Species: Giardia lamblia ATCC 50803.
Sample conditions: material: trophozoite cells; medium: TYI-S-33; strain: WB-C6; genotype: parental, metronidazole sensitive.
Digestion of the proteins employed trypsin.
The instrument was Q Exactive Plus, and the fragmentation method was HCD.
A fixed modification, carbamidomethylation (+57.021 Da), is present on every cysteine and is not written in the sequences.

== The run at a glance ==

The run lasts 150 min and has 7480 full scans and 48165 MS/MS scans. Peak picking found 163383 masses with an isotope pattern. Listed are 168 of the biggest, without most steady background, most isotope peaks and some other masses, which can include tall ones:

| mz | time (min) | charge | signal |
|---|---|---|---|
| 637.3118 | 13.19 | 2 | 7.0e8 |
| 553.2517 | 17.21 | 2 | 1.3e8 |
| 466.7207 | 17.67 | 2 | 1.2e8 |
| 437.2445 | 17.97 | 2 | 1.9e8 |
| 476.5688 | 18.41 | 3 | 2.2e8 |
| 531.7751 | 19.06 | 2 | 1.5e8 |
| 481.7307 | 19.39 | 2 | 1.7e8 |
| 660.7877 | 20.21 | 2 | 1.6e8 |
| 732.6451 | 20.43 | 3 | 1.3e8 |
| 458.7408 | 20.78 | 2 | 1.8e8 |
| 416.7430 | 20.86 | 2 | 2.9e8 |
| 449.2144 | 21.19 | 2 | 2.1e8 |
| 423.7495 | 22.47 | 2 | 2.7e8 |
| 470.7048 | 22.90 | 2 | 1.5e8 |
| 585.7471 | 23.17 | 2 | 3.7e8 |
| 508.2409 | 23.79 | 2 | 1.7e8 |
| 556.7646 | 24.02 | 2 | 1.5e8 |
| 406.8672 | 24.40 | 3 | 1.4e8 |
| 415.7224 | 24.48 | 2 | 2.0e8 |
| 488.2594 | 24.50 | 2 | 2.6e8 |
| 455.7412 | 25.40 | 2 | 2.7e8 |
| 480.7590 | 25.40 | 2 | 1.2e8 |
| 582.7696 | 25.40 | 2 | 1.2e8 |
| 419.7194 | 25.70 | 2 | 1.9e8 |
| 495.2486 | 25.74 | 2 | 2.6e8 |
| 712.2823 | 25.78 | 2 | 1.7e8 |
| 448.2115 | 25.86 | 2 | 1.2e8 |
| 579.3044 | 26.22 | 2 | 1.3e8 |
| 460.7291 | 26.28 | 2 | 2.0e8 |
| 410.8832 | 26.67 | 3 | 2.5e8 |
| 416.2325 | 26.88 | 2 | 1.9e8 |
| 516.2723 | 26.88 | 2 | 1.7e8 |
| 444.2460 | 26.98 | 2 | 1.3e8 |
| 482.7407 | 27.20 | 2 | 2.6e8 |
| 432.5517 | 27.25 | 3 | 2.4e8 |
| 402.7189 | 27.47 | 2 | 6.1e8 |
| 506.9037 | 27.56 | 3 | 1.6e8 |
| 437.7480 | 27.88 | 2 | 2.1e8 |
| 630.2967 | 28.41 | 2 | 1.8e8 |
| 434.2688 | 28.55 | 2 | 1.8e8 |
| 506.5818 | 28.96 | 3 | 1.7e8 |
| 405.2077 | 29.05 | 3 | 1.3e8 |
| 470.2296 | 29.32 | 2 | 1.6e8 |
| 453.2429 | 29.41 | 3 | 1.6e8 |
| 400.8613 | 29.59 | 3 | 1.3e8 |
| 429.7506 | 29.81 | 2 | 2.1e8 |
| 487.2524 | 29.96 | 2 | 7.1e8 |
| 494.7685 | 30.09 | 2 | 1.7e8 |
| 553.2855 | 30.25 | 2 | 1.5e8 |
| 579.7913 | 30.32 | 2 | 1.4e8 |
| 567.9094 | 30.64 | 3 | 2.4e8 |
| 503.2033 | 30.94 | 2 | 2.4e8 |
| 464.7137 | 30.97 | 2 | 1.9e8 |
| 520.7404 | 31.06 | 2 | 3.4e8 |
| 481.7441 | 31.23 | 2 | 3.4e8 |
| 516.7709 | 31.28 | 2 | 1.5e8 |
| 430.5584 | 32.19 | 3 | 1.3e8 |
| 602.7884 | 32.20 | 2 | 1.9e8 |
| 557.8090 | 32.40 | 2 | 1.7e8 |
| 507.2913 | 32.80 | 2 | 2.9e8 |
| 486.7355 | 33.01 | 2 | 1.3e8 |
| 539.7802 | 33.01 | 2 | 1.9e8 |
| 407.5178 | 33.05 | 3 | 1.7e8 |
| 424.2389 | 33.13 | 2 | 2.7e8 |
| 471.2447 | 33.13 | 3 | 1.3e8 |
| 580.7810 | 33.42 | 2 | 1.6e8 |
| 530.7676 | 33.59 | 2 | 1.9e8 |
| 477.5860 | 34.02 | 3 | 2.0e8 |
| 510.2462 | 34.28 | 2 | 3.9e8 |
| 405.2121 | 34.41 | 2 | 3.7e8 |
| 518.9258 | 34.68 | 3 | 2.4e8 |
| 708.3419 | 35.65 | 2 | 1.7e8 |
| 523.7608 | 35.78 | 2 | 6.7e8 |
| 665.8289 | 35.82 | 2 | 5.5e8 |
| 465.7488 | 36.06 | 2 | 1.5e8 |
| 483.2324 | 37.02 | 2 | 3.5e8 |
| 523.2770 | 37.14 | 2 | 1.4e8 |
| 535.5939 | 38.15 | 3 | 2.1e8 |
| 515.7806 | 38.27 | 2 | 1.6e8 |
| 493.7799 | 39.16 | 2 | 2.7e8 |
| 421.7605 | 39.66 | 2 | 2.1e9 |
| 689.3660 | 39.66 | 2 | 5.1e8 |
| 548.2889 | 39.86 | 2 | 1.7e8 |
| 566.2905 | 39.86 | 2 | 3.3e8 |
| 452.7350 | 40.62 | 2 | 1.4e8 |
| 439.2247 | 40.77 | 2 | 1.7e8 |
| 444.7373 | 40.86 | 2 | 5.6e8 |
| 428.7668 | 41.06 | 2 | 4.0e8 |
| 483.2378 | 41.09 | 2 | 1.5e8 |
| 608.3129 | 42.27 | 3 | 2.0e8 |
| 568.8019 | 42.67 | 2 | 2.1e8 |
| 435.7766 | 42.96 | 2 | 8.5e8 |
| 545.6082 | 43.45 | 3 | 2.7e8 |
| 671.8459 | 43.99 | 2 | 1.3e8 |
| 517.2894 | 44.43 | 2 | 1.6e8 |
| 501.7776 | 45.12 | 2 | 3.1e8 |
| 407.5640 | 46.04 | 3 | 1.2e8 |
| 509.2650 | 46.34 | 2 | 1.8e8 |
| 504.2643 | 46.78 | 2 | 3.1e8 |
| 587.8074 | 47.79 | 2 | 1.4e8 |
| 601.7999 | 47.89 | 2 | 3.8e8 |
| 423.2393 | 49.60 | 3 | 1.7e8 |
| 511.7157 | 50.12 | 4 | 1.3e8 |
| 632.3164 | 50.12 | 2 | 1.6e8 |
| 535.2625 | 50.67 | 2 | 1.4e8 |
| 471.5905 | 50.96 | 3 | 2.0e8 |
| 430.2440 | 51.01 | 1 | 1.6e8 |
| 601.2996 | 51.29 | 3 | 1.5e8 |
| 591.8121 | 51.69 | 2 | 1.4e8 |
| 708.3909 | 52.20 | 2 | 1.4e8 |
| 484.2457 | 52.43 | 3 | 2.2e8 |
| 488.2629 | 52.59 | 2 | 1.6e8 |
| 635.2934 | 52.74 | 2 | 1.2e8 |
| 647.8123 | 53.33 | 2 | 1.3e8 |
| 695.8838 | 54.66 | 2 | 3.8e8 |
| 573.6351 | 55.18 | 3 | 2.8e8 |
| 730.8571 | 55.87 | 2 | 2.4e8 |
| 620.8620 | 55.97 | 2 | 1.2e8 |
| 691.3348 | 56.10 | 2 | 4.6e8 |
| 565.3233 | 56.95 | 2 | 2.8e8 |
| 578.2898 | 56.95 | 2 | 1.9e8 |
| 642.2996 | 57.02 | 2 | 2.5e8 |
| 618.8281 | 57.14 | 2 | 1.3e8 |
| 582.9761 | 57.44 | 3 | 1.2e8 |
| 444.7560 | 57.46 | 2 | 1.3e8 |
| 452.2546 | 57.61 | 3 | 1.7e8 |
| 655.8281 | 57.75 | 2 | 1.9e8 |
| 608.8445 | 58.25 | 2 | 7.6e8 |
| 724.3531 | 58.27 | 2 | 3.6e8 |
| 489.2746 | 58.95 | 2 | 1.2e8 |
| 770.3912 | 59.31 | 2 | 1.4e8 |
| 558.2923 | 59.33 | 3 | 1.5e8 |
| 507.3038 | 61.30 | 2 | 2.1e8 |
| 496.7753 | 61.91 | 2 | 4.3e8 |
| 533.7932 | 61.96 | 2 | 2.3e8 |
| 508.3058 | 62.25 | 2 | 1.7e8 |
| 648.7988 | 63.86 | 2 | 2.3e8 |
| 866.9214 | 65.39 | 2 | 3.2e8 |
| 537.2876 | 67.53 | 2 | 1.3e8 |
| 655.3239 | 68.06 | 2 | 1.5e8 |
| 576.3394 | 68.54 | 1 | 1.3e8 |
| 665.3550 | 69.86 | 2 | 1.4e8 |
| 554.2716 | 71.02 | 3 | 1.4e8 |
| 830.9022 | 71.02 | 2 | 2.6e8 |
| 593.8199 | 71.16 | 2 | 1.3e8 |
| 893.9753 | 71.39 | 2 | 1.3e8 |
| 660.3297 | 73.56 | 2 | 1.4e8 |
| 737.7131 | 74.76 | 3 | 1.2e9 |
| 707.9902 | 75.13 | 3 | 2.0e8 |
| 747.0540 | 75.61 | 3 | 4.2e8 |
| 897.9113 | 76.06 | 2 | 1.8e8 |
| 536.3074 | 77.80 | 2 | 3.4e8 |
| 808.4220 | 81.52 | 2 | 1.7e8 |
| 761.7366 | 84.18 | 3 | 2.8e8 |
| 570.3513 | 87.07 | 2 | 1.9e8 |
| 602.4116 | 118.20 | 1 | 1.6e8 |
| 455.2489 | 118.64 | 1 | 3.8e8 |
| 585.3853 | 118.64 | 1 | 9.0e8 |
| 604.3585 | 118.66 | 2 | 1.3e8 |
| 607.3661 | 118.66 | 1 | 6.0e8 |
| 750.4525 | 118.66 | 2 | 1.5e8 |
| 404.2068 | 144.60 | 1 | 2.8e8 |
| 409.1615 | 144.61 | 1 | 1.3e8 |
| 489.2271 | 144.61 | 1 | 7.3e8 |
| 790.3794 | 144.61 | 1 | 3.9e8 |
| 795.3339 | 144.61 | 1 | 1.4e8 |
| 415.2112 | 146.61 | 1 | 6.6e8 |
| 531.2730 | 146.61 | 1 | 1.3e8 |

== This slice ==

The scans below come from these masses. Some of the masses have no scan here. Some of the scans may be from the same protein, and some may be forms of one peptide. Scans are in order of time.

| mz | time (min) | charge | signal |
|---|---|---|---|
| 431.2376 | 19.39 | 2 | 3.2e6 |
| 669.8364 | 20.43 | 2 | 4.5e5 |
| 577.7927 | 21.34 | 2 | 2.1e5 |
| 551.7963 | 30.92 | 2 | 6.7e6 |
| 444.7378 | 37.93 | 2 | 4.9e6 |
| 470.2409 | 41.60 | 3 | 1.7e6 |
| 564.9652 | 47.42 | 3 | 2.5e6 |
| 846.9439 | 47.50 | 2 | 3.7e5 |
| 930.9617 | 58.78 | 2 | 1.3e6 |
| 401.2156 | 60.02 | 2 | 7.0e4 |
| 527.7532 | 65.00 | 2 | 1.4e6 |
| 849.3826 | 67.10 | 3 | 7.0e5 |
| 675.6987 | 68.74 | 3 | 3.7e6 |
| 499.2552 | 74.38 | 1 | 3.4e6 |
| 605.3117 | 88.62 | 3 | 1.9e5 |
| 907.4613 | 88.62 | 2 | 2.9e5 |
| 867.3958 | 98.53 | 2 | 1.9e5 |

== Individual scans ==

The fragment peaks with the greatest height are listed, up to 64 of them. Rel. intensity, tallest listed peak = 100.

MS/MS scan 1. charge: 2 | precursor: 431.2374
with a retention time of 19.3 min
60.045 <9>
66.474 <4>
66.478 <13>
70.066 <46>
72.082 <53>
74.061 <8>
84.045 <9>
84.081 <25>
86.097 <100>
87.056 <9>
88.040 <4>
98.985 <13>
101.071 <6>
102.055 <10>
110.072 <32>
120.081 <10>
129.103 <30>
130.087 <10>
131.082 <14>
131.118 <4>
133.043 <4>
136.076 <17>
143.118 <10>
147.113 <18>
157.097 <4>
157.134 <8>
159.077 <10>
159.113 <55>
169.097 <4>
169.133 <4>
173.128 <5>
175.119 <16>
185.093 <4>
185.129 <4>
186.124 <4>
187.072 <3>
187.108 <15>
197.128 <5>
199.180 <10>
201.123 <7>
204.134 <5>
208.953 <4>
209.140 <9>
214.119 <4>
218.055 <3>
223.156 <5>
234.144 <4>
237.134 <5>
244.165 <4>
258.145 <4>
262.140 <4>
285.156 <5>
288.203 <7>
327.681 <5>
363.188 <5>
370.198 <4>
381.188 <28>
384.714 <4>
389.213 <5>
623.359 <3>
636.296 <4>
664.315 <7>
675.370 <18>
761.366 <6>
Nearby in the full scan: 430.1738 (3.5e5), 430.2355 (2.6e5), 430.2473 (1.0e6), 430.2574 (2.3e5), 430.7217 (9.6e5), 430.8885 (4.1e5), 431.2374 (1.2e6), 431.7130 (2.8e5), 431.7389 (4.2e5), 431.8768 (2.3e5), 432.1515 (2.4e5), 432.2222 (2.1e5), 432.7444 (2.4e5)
Peak annotations: 60.045 [a1] | 84.045 [immonium E-H2O] | 84.081 [immonium K-NH3] | 86.097 [immonium L/I] | 87.056 [immonium N] | 102.055 [immonium E] | 129.103 [y1-H2O] | 130.087 [y1-NH3] | 131.082 [a2] | 147.113 [y1] | 159.077 [b2] | 234.144 [y2]
Proposed sequence: SANEIISK (weak, 50%)

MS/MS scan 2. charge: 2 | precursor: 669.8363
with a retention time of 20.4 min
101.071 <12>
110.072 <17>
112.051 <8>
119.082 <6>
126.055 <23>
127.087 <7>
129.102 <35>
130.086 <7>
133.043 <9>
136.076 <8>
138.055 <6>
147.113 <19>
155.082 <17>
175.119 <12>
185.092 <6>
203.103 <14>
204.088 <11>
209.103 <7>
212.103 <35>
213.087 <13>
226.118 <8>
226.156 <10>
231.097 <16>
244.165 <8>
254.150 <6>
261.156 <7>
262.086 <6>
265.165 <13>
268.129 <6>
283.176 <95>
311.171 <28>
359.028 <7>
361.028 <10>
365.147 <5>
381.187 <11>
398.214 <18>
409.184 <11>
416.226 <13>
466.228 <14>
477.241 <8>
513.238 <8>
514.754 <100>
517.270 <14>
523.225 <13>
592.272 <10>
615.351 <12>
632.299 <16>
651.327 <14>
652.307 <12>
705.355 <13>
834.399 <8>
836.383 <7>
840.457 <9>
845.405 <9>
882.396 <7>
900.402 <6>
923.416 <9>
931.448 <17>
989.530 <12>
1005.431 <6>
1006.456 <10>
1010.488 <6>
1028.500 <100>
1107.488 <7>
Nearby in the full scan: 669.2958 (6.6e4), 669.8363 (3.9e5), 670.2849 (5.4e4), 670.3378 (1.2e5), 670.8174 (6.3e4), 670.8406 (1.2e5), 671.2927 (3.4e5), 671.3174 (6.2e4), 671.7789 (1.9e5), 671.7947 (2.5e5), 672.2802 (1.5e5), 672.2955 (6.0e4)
Peak annotations: 101.071 [immonium Q] | 127.087 [a2] | 129.102 [y1-H2O] | 130.086 [y1-NH3] | 147.113 [y1] | 155.082 [b2] | 212.103 [b3] | 254.150 [internal PGV] | 283.176 [a4] | 311.171 [b4] | 409.184 [y8-NH3 2+] | 466.228 [y9 2+] | 514.754 [y10 2+] | 834.399 [y8] | 931.448 [y9] | 1010.488 [y10-H2O] | 1028.500 [y10]
Proposed sequence: GPGVPPGTENSAQK (strong, 90%)

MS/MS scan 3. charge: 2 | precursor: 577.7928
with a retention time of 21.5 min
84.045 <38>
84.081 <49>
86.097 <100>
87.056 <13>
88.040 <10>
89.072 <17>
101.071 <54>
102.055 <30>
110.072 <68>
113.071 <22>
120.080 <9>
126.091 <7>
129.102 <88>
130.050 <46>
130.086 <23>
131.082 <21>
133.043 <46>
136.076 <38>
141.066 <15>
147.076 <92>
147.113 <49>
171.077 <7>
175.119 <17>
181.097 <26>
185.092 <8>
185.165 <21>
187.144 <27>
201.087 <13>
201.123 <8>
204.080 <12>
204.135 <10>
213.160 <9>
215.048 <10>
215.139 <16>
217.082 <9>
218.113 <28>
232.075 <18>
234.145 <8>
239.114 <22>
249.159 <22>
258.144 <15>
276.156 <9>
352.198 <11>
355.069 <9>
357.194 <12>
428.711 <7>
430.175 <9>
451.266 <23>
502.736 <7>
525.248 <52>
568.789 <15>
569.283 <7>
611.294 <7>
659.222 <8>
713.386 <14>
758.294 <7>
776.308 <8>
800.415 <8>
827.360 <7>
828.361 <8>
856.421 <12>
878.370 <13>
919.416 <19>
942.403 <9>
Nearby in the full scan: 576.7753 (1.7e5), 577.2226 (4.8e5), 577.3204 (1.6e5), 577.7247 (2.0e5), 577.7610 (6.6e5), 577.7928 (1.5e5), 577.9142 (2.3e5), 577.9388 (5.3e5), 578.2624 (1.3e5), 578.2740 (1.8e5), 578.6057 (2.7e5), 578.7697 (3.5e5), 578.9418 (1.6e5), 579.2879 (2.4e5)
Peak annotations: no assignments
Proposed sequence: no peptide assigned

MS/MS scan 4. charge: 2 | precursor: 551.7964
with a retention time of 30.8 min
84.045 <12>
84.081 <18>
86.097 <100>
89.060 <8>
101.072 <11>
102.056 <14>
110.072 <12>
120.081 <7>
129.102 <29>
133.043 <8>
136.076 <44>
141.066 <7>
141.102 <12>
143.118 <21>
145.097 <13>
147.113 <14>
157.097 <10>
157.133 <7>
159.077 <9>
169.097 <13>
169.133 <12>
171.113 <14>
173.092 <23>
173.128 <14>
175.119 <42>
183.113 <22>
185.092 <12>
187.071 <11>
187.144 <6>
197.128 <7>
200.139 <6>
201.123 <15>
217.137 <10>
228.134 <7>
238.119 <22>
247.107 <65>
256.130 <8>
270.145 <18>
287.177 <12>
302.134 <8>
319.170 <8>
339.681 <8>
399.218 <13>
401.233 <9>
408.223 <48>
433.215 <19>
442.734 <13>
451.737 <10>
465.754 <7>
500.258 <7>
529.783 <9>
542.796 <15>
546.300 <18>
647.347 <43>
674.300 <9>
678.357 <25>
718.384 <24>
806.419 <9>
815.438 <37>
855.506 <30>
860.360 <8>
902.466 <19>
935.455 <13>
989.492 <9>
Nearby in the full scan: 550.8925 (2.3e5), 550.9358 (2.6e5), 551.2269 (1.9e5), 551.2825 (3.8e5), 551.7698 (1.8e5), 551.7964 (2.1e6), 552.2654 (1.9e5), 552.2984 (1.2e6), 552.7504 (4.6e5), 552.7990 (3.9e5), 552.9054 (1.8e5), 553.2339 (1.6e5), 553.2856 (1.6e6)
Peak annotations: 84.045 [immonium E-H2O] | 84.081 [immonium K-NH3] | 86.097 [immonium L/I] | 102.056 [immonium E] | 157.133 [a2] | 175.119 [y1] | 319.170 [y3] | 399.218 [b4] | 542.796 [precursor-H2O 2+] | 989.492 [y10]
Proposed sequence: IADVAEKGSGR (very weak, 15%); or LSASPSQASVR (very weak, 15%)
Another sequence also explains some of the peaks.

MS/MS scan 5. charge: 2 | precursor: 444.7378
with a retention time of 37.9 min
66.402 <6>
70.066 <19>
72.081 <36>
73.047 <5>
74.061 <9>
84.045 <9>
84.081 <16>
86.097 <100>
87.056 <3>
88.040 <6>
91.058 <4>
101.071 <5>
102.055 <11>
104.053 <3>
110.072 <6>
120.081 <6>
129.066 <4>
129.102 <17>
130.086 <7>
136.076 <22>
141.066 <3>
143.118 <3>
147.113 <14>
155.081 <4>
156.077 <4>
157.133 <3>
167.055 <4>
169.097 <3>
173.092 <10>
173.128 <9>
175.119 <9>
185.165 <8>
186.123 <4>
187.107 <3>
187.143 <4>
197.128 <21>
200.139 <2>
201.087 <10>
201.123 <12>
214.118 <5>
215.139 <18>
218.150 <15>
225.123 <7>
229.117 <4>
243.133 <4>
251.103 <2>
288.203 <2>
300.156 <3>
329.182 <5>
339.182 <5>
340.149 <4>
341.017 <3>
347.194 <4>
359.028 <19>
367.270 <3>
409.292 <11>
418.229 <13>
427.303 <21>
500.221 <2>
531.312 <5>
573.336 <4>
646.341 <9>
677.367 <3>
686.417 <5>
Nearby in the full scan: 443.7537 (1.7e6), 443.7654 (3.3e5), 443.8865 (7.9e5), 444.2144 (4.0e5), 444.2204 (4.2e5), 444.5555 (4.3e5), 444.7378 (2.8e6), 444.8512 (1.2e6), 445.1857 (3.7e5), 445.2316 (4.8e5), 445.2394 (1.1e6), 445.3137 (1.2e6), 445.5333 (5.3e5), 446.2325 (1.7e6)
Peak annotations: 84.045 [immonium E-H2O] | 84.081 [immonium K-NH3] | 86.097 [immonium L/I] | 88.040 [immonium D] | 102.055 [a1] | 129.102 [y1-H2O] | 130.086 [y1-NH3] | 147.113 [y1] | 200.139 [y2-H2O] | 201.123 [y2-NH3] | 215.139 [a2] | 218.150 [y2] | 225.123 [b2-H2O] | 243.133 [b2] | 300.156 [internal DLA] | 329.182 [y3-H2O] | 340.149 [b3-H2O] | 347.194 [y3] | 418.229 [y4] | 531.312 [y5] | 646.341 [y6]
Proposed sequence: ELDLAEAK (very strong, 99%)

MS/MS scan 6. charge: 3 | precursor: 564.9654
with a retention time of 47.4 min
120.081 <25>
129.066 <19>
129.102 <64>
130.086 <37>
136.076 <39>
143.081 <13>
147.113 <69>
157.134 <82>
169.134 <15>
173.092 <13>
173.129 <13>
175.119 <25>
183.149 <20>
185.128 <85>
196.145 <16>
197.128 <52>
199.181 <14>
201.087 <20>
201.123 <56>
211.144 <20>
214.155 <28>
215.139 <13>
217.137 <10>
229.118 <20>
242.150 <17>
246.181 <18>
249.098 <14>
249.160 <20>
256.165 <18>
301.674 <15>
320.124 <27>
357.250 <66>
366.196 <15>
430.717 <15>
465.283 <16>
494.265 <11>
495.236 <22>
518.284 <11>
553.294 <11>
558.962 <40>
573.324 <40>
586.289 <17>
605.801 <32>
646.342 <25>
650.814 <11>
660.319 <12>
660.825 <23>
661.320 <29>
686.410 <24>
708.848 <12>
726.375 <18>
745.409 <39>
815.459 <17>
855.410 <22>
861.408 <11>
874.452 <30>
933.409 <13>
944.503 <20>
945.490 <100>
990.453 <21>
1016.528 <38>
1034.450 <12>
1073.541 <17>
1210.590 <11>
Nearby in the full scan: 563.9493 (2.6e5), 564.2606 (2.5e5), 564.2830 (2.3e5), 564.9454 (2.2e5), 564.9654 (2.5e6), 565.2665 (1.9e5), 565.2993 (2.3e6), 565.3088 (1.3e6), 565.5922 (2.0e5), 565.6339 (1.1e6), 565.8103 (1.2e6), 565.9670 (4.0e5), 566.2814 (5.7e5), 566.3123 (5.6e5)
Peak annotations: 129.102 [y1-H2O] | 130.086 [y1-NH3] | 147.113 [y1] | 214.155 [a2] | 242.150 [b2] | 301.674 [b5-H2O 2+] | 357.250 [y3] | 366.196 [b6-H2O 2+] | 430.717 [b7-H2O 2+] | 465.283 [b4-H2O] | 495.236 [b8-H2O 2+] | 558.962 [precursor-H2O 3+] | 573.324 [y5] | 605.801 [y10 2+] | 660.319 [b11-NH3 2+] | 660.825 [y11-H2O 2+] | 661.320 [y11-NH3 2+] | 686.410 [y6] | 708.848 [b12-NH3 2+] | 726.375 [y12 2+] | 815.459 [y7] | 861.408 [b7-NH3] | 944.503 [y8] | 990.453 [b8-NH3] | 1073.541 [y9] | 1210.590 [y10]
Proposed sequence: QIIQHEEELSEPIK (very strong, 99%)
Probably mixed in: LAAEVQELEK/2 at m/z 565.31, with 185.128 [b2] | 256.165 [b3] | 518.284 [y4] | 646.342 [y5] | 745.409 [y6] | 874.452 [y7] | 945.490 [y8] | 1016.528 [y9]

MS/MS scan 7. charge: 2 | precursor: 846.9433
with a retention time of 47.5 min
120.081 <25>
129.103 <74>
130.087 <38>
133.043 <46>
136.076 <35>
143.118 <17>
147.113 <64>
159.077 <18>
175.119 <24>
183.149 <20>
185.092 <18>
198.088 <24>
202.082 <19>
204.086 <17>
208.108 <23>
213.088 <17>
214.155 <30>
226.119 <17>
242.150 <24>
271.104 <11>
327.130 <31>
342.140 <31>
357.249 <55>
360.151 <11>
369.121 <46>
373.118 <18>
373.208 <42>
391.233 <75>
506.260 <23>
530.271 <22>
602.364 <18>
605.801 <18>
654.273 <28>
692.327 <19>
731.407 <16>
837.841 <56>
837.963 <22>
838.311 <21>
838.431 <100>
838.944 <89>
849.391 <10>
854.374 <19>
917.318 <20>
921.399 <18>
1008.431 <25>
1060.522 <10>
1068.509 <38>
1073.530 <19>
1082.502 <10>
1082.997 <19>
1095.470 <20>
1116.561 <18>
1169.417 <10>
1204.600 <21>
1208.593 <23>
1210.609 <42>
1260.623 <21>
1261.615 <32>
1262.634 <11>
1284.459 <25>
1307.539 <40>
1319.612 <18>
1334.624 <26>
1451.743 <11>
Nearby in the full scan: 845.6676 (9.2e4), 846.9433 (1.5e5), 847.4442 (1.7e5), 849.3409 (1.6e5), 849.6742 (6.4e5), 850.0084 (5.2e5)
Same neutral mass as scan 6, in a different charge state and at about the same time. Shared peaks include that scan's b2, y1, y3, y9, y10 and y10 2+.
Peak annotations: 129.103 [y1-H2O] | 130.087 [y1-NH3] | 147.113 [y1] | 214.155 [a2] | 242.150 [b2] | 357.249 [y3] | 605.801 [y10 2+] | 838.431 [precursor-NH3 2+] | 1073.530 [y9] | 1210.609 [y10] | 1319.612 [b11-NH3] | 1451.743 [y12]
Proposed sequence: QIIQHEEELSEPIK (strong, 90%)

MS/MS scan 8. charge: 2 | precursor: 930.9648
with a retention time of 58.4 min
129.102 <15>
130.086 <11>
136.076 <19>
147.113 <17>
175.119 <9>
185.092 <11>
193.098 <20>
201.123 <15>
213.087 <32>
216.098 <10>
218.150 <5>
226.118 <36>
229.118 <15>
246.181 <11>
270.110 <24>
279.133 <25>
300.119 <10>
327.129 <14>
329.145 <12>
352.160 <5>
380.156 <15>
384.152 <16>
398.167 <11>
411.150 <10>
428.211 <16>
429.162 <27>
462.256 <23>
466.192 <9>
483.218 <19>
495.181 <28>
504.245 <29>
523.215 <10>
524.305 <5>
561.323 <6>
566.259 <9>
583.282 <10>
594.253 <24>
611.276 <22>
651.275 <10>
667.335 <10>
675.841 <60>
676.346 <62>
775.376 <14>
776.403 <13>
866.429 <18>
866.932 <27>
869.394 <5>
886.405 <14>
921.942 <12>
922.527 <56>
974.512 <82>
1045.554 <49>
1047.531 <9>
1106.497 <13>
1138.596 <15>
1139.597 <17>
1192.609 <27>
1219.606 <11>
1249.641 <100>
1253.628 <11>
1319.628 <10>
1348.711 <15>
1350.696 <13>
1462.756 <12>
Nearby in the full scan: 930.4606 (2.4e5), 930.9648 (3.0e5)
Peak annotations: 129.102 [y1-H2O] | 130.086 [y1-NH3] | 147.113 [y1] | 428.211 [b4] | 775.376 [y7] | 886.405 [y8-H2O] | 921.942 [precursor-NH3 2+] | 1319.628 [y12]
Proposed sequence: IANEISSQIEPTMNANK picked at isotope +1 (weak, 60%)

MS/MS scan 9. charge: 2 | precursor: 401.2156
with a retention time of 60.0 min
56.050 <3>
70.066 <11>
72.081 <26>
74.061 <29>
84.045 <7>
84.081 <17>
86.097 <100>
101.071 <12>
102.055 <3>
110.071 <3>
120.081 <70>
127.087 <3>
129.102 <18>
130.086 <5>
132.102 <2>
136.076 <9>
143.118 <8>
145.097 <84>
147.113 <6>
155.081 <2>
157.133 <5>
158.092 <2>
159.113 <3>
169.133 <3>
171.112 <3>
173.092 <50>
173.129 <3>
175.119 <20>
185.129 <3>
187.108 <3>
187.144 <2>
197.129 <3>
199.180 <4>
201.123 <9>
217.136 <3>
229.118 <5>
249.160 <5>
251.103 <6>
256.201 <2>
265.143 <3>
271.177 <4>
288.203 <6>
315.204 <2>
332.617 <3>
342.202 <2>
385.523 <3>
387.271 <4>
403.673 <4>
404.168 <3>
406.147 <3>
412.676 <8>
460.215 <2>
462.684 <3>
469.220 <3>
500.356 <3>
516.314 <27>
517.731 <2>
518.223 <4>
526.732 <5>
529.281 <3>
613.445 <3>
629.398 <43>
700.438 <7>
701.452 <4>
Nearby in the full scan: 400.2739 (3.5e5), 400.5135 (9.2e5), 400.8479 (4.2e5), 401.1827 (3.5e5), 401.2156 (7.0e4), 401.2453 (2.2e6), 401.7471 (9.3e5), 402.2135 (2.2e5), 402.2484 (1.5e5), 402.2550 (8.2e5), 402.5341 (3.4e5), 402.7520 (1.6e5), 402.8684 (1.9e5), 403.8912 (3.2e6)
Peak annotations: no assignments
Proposed sequence: none found

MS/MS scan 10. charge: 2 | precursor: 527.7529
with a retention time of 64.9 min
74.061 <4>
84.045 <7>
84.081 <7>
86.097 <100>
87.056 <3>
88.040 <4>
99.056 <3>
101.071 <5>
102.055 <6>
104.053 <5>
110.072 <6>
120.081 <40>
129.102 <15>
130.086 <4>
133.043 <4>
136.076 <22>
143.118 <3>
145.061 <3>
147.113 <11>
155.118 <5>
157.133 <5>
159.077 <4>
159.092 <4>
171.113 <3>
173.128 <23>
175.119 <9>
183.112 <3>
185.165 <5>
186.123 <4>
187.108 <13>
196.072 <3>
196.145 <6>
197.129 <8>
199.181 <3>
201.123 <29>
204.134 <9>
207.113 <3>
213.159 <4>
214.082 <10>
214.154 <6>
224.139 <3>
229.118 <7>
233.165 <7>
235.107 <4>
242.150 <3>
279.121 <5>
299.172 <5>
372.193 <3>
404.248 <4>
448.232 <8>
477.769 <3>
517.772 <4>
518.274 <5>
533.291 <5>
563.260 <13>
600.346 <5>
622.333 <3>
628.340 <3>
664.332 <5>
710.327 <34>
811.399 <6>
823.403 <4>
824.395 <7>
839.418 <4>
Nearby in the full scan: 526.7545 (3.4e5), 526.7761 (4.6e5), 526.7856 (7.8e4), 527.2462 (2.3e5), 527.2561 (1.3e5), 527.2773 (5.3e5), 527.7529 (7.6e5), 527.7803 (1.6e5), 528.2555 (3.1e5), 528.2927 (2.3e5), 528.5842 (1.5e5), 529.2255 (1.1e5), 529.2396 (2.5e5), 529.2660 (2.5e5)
Peak annotations: 86.097 [immonium L/I] | 88.040 [immonium D] | 120.081 [immonium F] | 133.043 [immonium C(cam)] | 145.061 [b2] | 175.119 [y1] | 214.082 [b3-H2O] | 448.232 [y3] | 563.260 [y4] | 710.327 [y5] | 823.403 [y6]
Proposed sequence: GSSIFDICR (very strong, 99%)

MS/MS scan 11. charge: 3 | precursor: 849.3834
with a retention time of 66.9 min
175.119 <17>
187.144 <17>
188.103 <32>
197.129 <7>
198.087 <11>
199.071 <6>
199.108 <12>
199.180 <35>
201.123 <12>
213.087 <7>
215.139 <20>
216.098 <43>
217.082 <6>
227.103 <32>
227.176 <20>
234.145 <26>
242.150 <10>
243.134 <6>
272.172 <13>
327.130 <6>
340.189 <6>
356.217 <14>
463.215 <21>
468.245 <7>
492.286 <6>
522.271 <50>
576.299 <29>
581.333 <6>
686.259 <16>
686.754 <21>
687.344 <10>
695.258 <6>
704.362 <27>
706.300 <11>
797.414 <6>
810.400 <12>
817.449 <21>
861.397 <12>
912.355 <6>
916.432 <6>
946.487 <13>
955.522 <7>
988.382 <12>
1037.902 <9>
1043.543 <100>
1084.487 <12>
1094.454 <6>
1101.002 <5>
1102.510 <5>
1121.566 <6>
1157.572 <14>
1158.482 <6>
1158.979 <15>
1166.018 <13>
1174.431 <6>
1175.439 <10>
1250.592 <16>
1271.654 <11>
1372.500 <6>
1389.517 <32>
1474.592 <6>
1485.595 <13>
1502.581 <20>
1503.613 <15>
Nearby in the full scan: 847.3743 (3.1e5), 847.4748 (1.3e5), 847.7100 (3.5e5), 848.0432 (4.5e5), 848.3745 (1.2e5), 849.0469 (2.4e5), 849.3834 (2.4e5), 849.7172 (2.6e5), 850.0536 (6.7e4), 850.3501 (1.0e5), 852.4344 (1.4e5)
Peak annotations: 188.103 [a2] | 198.087 [b2-H2O] | 199.071 [b2-NH3] | 199.108 [internal PE-CO] | 215.139 [internal EI-CO] | 216.098 [b2] | 227.103 [internal PE] | 234.145 [y2] | 242.150 [internal IQ] | 243.134 [internal EI] | 327.130 [b3-H2O] | 340.189 [internal IPE] | 463.215 [y4] | 468.245 [internal PEIQ] | 522.271 [y9 2+] | 576.299 [y5] | 581.333 [internal PEIQI] | 686.259 [b12-H2O 2+] | 686.754 [b12-NH3 2+] | 695.258 [b12 2+] | 704.362 [y6] | 817.449 [y7] | 946.487 [y8] | 1043.543 [y9] | 1101.002 [y19 2+] | 1271.654 [y11] | 1372.500 [b12-NH3] | 1389.517 [b12] | 1485.595 [b13-NH3]
Proposed sequence: NTEDAEEAHNYDIPEIQINDSK picked at isotope +1 (very strong, 99%)

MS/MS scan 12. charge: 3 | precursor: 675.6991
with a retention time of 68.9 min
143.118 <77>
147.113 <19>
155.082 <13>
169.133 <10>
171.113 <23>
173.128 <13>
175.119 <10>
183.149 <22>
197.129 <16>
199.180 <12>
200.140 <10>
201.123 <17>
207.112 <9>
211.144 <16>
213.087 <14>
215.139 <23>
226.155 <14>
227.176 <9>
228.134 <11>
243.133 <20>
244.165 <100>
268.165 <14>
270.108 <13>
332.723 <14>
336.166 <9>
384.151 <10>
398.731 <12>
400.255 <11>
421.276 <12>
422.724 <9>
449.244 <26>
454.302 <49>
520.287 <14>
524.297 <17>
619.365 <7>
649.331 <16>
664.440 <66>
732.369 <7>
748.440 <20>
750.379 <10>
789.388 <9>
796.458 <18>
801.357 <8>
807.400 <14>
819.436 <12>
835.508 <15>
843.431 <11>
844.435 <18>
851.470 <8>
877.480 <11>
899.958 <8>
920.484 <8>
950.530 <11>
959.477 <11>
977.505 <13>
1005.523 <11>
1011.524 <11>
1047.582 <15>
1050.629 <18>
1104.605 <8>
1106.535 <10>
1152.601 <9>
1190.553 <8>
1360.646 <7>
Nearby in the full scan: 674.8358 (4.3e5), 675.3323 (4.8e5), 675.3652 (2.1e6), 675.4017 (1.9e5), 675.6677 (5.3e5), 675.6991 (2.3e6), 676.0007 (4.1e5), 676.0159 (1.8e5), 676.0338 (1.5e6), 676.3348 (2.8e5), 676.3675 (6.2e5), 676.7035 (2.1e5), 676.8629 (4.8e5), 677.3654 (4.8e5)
Peak annotations: 143.118 [a2] | 147.113 [y1] | 155.082 [internal GP] | 171.113 [b2] | 183.149 [internal IP-CO] | 211.144 [internal IP] | 213.087 [internal PD] | 226.155 [y2-H2O] | 244.165 [y2] | 268.165 [b3] | 270.108 [internal GPD] | 332.723 [y6 2+] | 336.166 [internal PTH] | 384.151 [internal PDGN] | 454.302 [y4] | 520.287 [internal PTHLA] | 524.297 [y10 2+] | 649.331 [internal PTHLAE] | 664.440 [y6] | 819.436 [b8] | 835.508 [y8] | 920.484 [b9] | 950.530 [y9] | 977.505 [b10] | 1047.582 [y10] | 1104.605 [y11] | 1360.646 [b14]
Proposed sequence: GIPTHLAETGPDGNPLPIPK picked at isotope +1 (very strong, 99%)

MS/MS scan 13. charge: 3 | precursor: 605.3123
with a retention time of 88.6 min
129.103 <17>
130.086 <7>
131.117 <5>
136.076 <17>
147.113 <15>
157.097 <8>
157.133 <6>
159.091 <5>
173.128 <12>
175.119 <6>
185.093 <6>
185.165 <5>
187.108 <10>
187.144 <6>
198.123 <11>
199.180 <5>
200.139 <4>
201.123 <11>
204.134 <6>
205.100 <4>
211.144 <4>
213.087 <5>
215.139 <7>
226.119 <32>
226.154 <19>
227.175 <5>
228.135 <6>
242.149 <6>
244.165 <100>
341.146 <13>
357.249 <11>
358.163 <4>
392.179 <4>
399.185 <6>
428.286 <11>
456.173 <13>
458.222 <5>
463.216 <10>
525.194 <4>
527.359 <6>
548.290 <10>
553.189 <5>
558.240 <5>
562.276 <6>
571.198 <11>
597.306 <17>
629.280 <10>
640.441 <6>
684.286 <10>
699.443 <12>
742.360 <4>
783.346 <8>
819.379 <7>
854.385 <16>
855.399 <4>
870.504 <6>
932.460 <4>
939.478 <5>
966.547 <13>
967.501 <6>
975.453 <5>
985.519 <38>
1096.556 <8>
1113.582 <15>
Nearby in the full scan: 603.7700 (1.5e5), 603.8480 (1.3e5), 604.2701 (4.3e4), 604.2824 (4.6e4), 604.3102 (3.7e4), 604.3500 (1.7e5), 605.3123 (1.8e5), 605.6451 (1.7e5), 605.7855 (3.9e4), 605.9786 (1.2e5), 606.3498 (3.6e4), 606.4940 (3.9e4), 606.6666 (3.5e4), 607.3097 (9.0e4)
Peak annotations: 129.103 [y1-H2O] | 130.086 [y1-NH3] | 147.113 [y1] | 187.108 [y2-NH3] | 204.134 [y2] | 213.087 [b2-H2O] | 458.222 [b4] | 463.216 [y5] | 562.276 [y6] | 819.379 [y8] | 932.460 [y9]
Proposed sequence: TENLLPDVIEQVGSDGK (strong, 90%)

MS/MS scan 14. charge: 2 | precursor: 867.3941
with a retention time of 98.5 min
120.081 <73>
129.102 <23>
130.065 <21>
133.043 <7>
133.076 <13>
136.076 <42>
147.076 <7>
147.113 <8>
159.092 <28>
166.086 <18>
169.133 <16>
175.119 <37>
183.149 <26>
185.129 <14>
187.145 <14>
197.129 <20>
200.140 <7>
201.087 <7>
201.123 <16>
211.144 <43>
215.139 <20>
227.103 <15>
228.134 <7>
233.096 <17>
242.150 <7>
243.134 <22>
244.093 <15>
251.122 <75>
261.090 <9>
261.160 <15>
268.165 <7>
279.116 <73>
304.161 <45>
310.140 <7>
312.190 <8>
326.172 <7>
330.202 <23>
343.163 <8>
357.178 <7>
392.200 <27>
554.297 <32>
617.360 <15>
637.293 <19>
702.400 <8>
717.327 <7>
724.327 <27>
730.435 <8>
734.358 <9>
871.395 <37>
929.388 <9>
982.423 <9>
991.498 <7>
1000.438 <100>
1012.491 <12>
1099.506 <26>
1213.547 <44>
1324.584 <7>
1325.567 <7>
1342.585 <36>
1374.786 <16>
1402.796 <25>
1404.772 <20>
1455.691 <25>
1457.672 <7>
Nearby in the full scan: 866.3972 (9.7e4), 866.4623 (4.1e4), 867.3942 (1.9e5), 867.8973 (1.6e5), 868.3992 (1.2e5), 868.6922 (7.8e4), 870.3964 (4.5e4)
Peak annotations: 120.081 [immonium F] | 175.119 [y1] | 215.139 [internal LE-CO] | 243.134 [internal LE] | 244.093 [internal EN] | 251.122 [a2] | 261.160 [internal FL] | 279.116 [b2] | 304.161 [y2] | 343.163 [internal ENV] | 357.178 [internal LEN] | 392.200 [b3] | 637.293 [y5] | 717.327 [b6-NH3] | 724.327 [y6] | 734.358 [b6] | 871.395 [y7] | 982.423 [y8-H2O] | 1000.438 [y8] | 1099.506 [y9] | 1213.547 [y10] | 1324.584 [y11-H2O] | 1325.567 [y11-NH3] | 1342.585 [y11]
Proposed sequence: MFLENVEFSAFDER (very strong, 99%)

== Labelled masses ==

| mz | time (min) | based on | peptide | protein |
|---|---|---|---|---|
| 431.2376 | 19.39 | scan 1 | SANEIISK (uncertain) | DNA-dependent ATPase (A8B6Q2), if the peptide is right |
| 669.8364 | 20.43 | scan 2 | GPGVPPGTENSAQK | DNA-dependent ATPase (A8B6Q2) |
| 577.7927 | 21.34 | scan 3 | not assigned | - |
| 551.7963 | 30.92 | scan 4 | IADVAEKGSGR (only a guess) | DNA-dependent ATPase (A8B6Q2), if the peptide is right |
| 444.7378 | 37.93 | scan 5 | ELDLAEAK | cysteine--tRNA ligase (E2RTX1) |
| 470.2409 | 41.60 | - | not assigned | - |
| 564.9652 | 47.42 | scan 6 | QIIQHEEELSEPIK | cysteine--tRNA ligase (E2RTX1) |
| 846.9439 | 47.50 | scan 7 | QIIQHEEELSEPIK | cysteine--tRNA ligase (E2RTX1) |
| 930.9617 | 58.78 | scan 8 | IANEISSQIEPTMNANK picked at isotope +1 (uncertain) | DNA-dependent ATPase (A8B6Q2), if the peptide is right |
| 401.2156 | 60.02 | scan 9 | not assigned | - |
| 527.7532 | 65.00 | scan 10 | GSSIFDICR | cysteine--tRNA ligase (E2RTX1) |
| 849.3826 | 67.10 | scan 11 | NTEDAEEAHNYDIPEIQINDSK picked at isotope +1 | DNA-dependent ATPase (A8B6Q2) |
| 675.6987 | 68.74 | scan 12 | GIPTHLAETGPDGNPLPIPK picked at isotope +1 | cysteine--tRNA ligase (E2RTX1) |
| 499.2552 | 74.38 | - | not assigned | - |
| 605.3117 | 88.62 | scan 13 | TENLLPDVIEQVGSDGK | DNA-dependent ATPase (A8B6Q2) |
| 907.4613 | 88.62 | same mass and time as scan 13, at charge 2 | TENLLPDVIEQVGSDGK | DNA-dependent ATPase (A8B6Q2) |
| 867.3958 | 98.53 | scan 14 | MFLENVEFSAFDER | cysteine--tRNA ligase (E2RTX1) |

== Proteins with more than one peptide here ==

- Scans 2, 11 and 13: 3 peptides of DNA-dependent ATPase (GL50803_008228, A8B6Q2). These scans cover residues 694-715, 959-972 and 1013-1029 of its 1276 residues. Scans 1, 4 and 8 may belong here too.
- Scans 5, 6, 7, 10, 12 and 14: 5 peptides of cysteine--tRNA ligase (GL50803_005867, E2RTX1). These scans cover residues 89-97, 367-380, 554-561 and 590-623 of its 645 residues.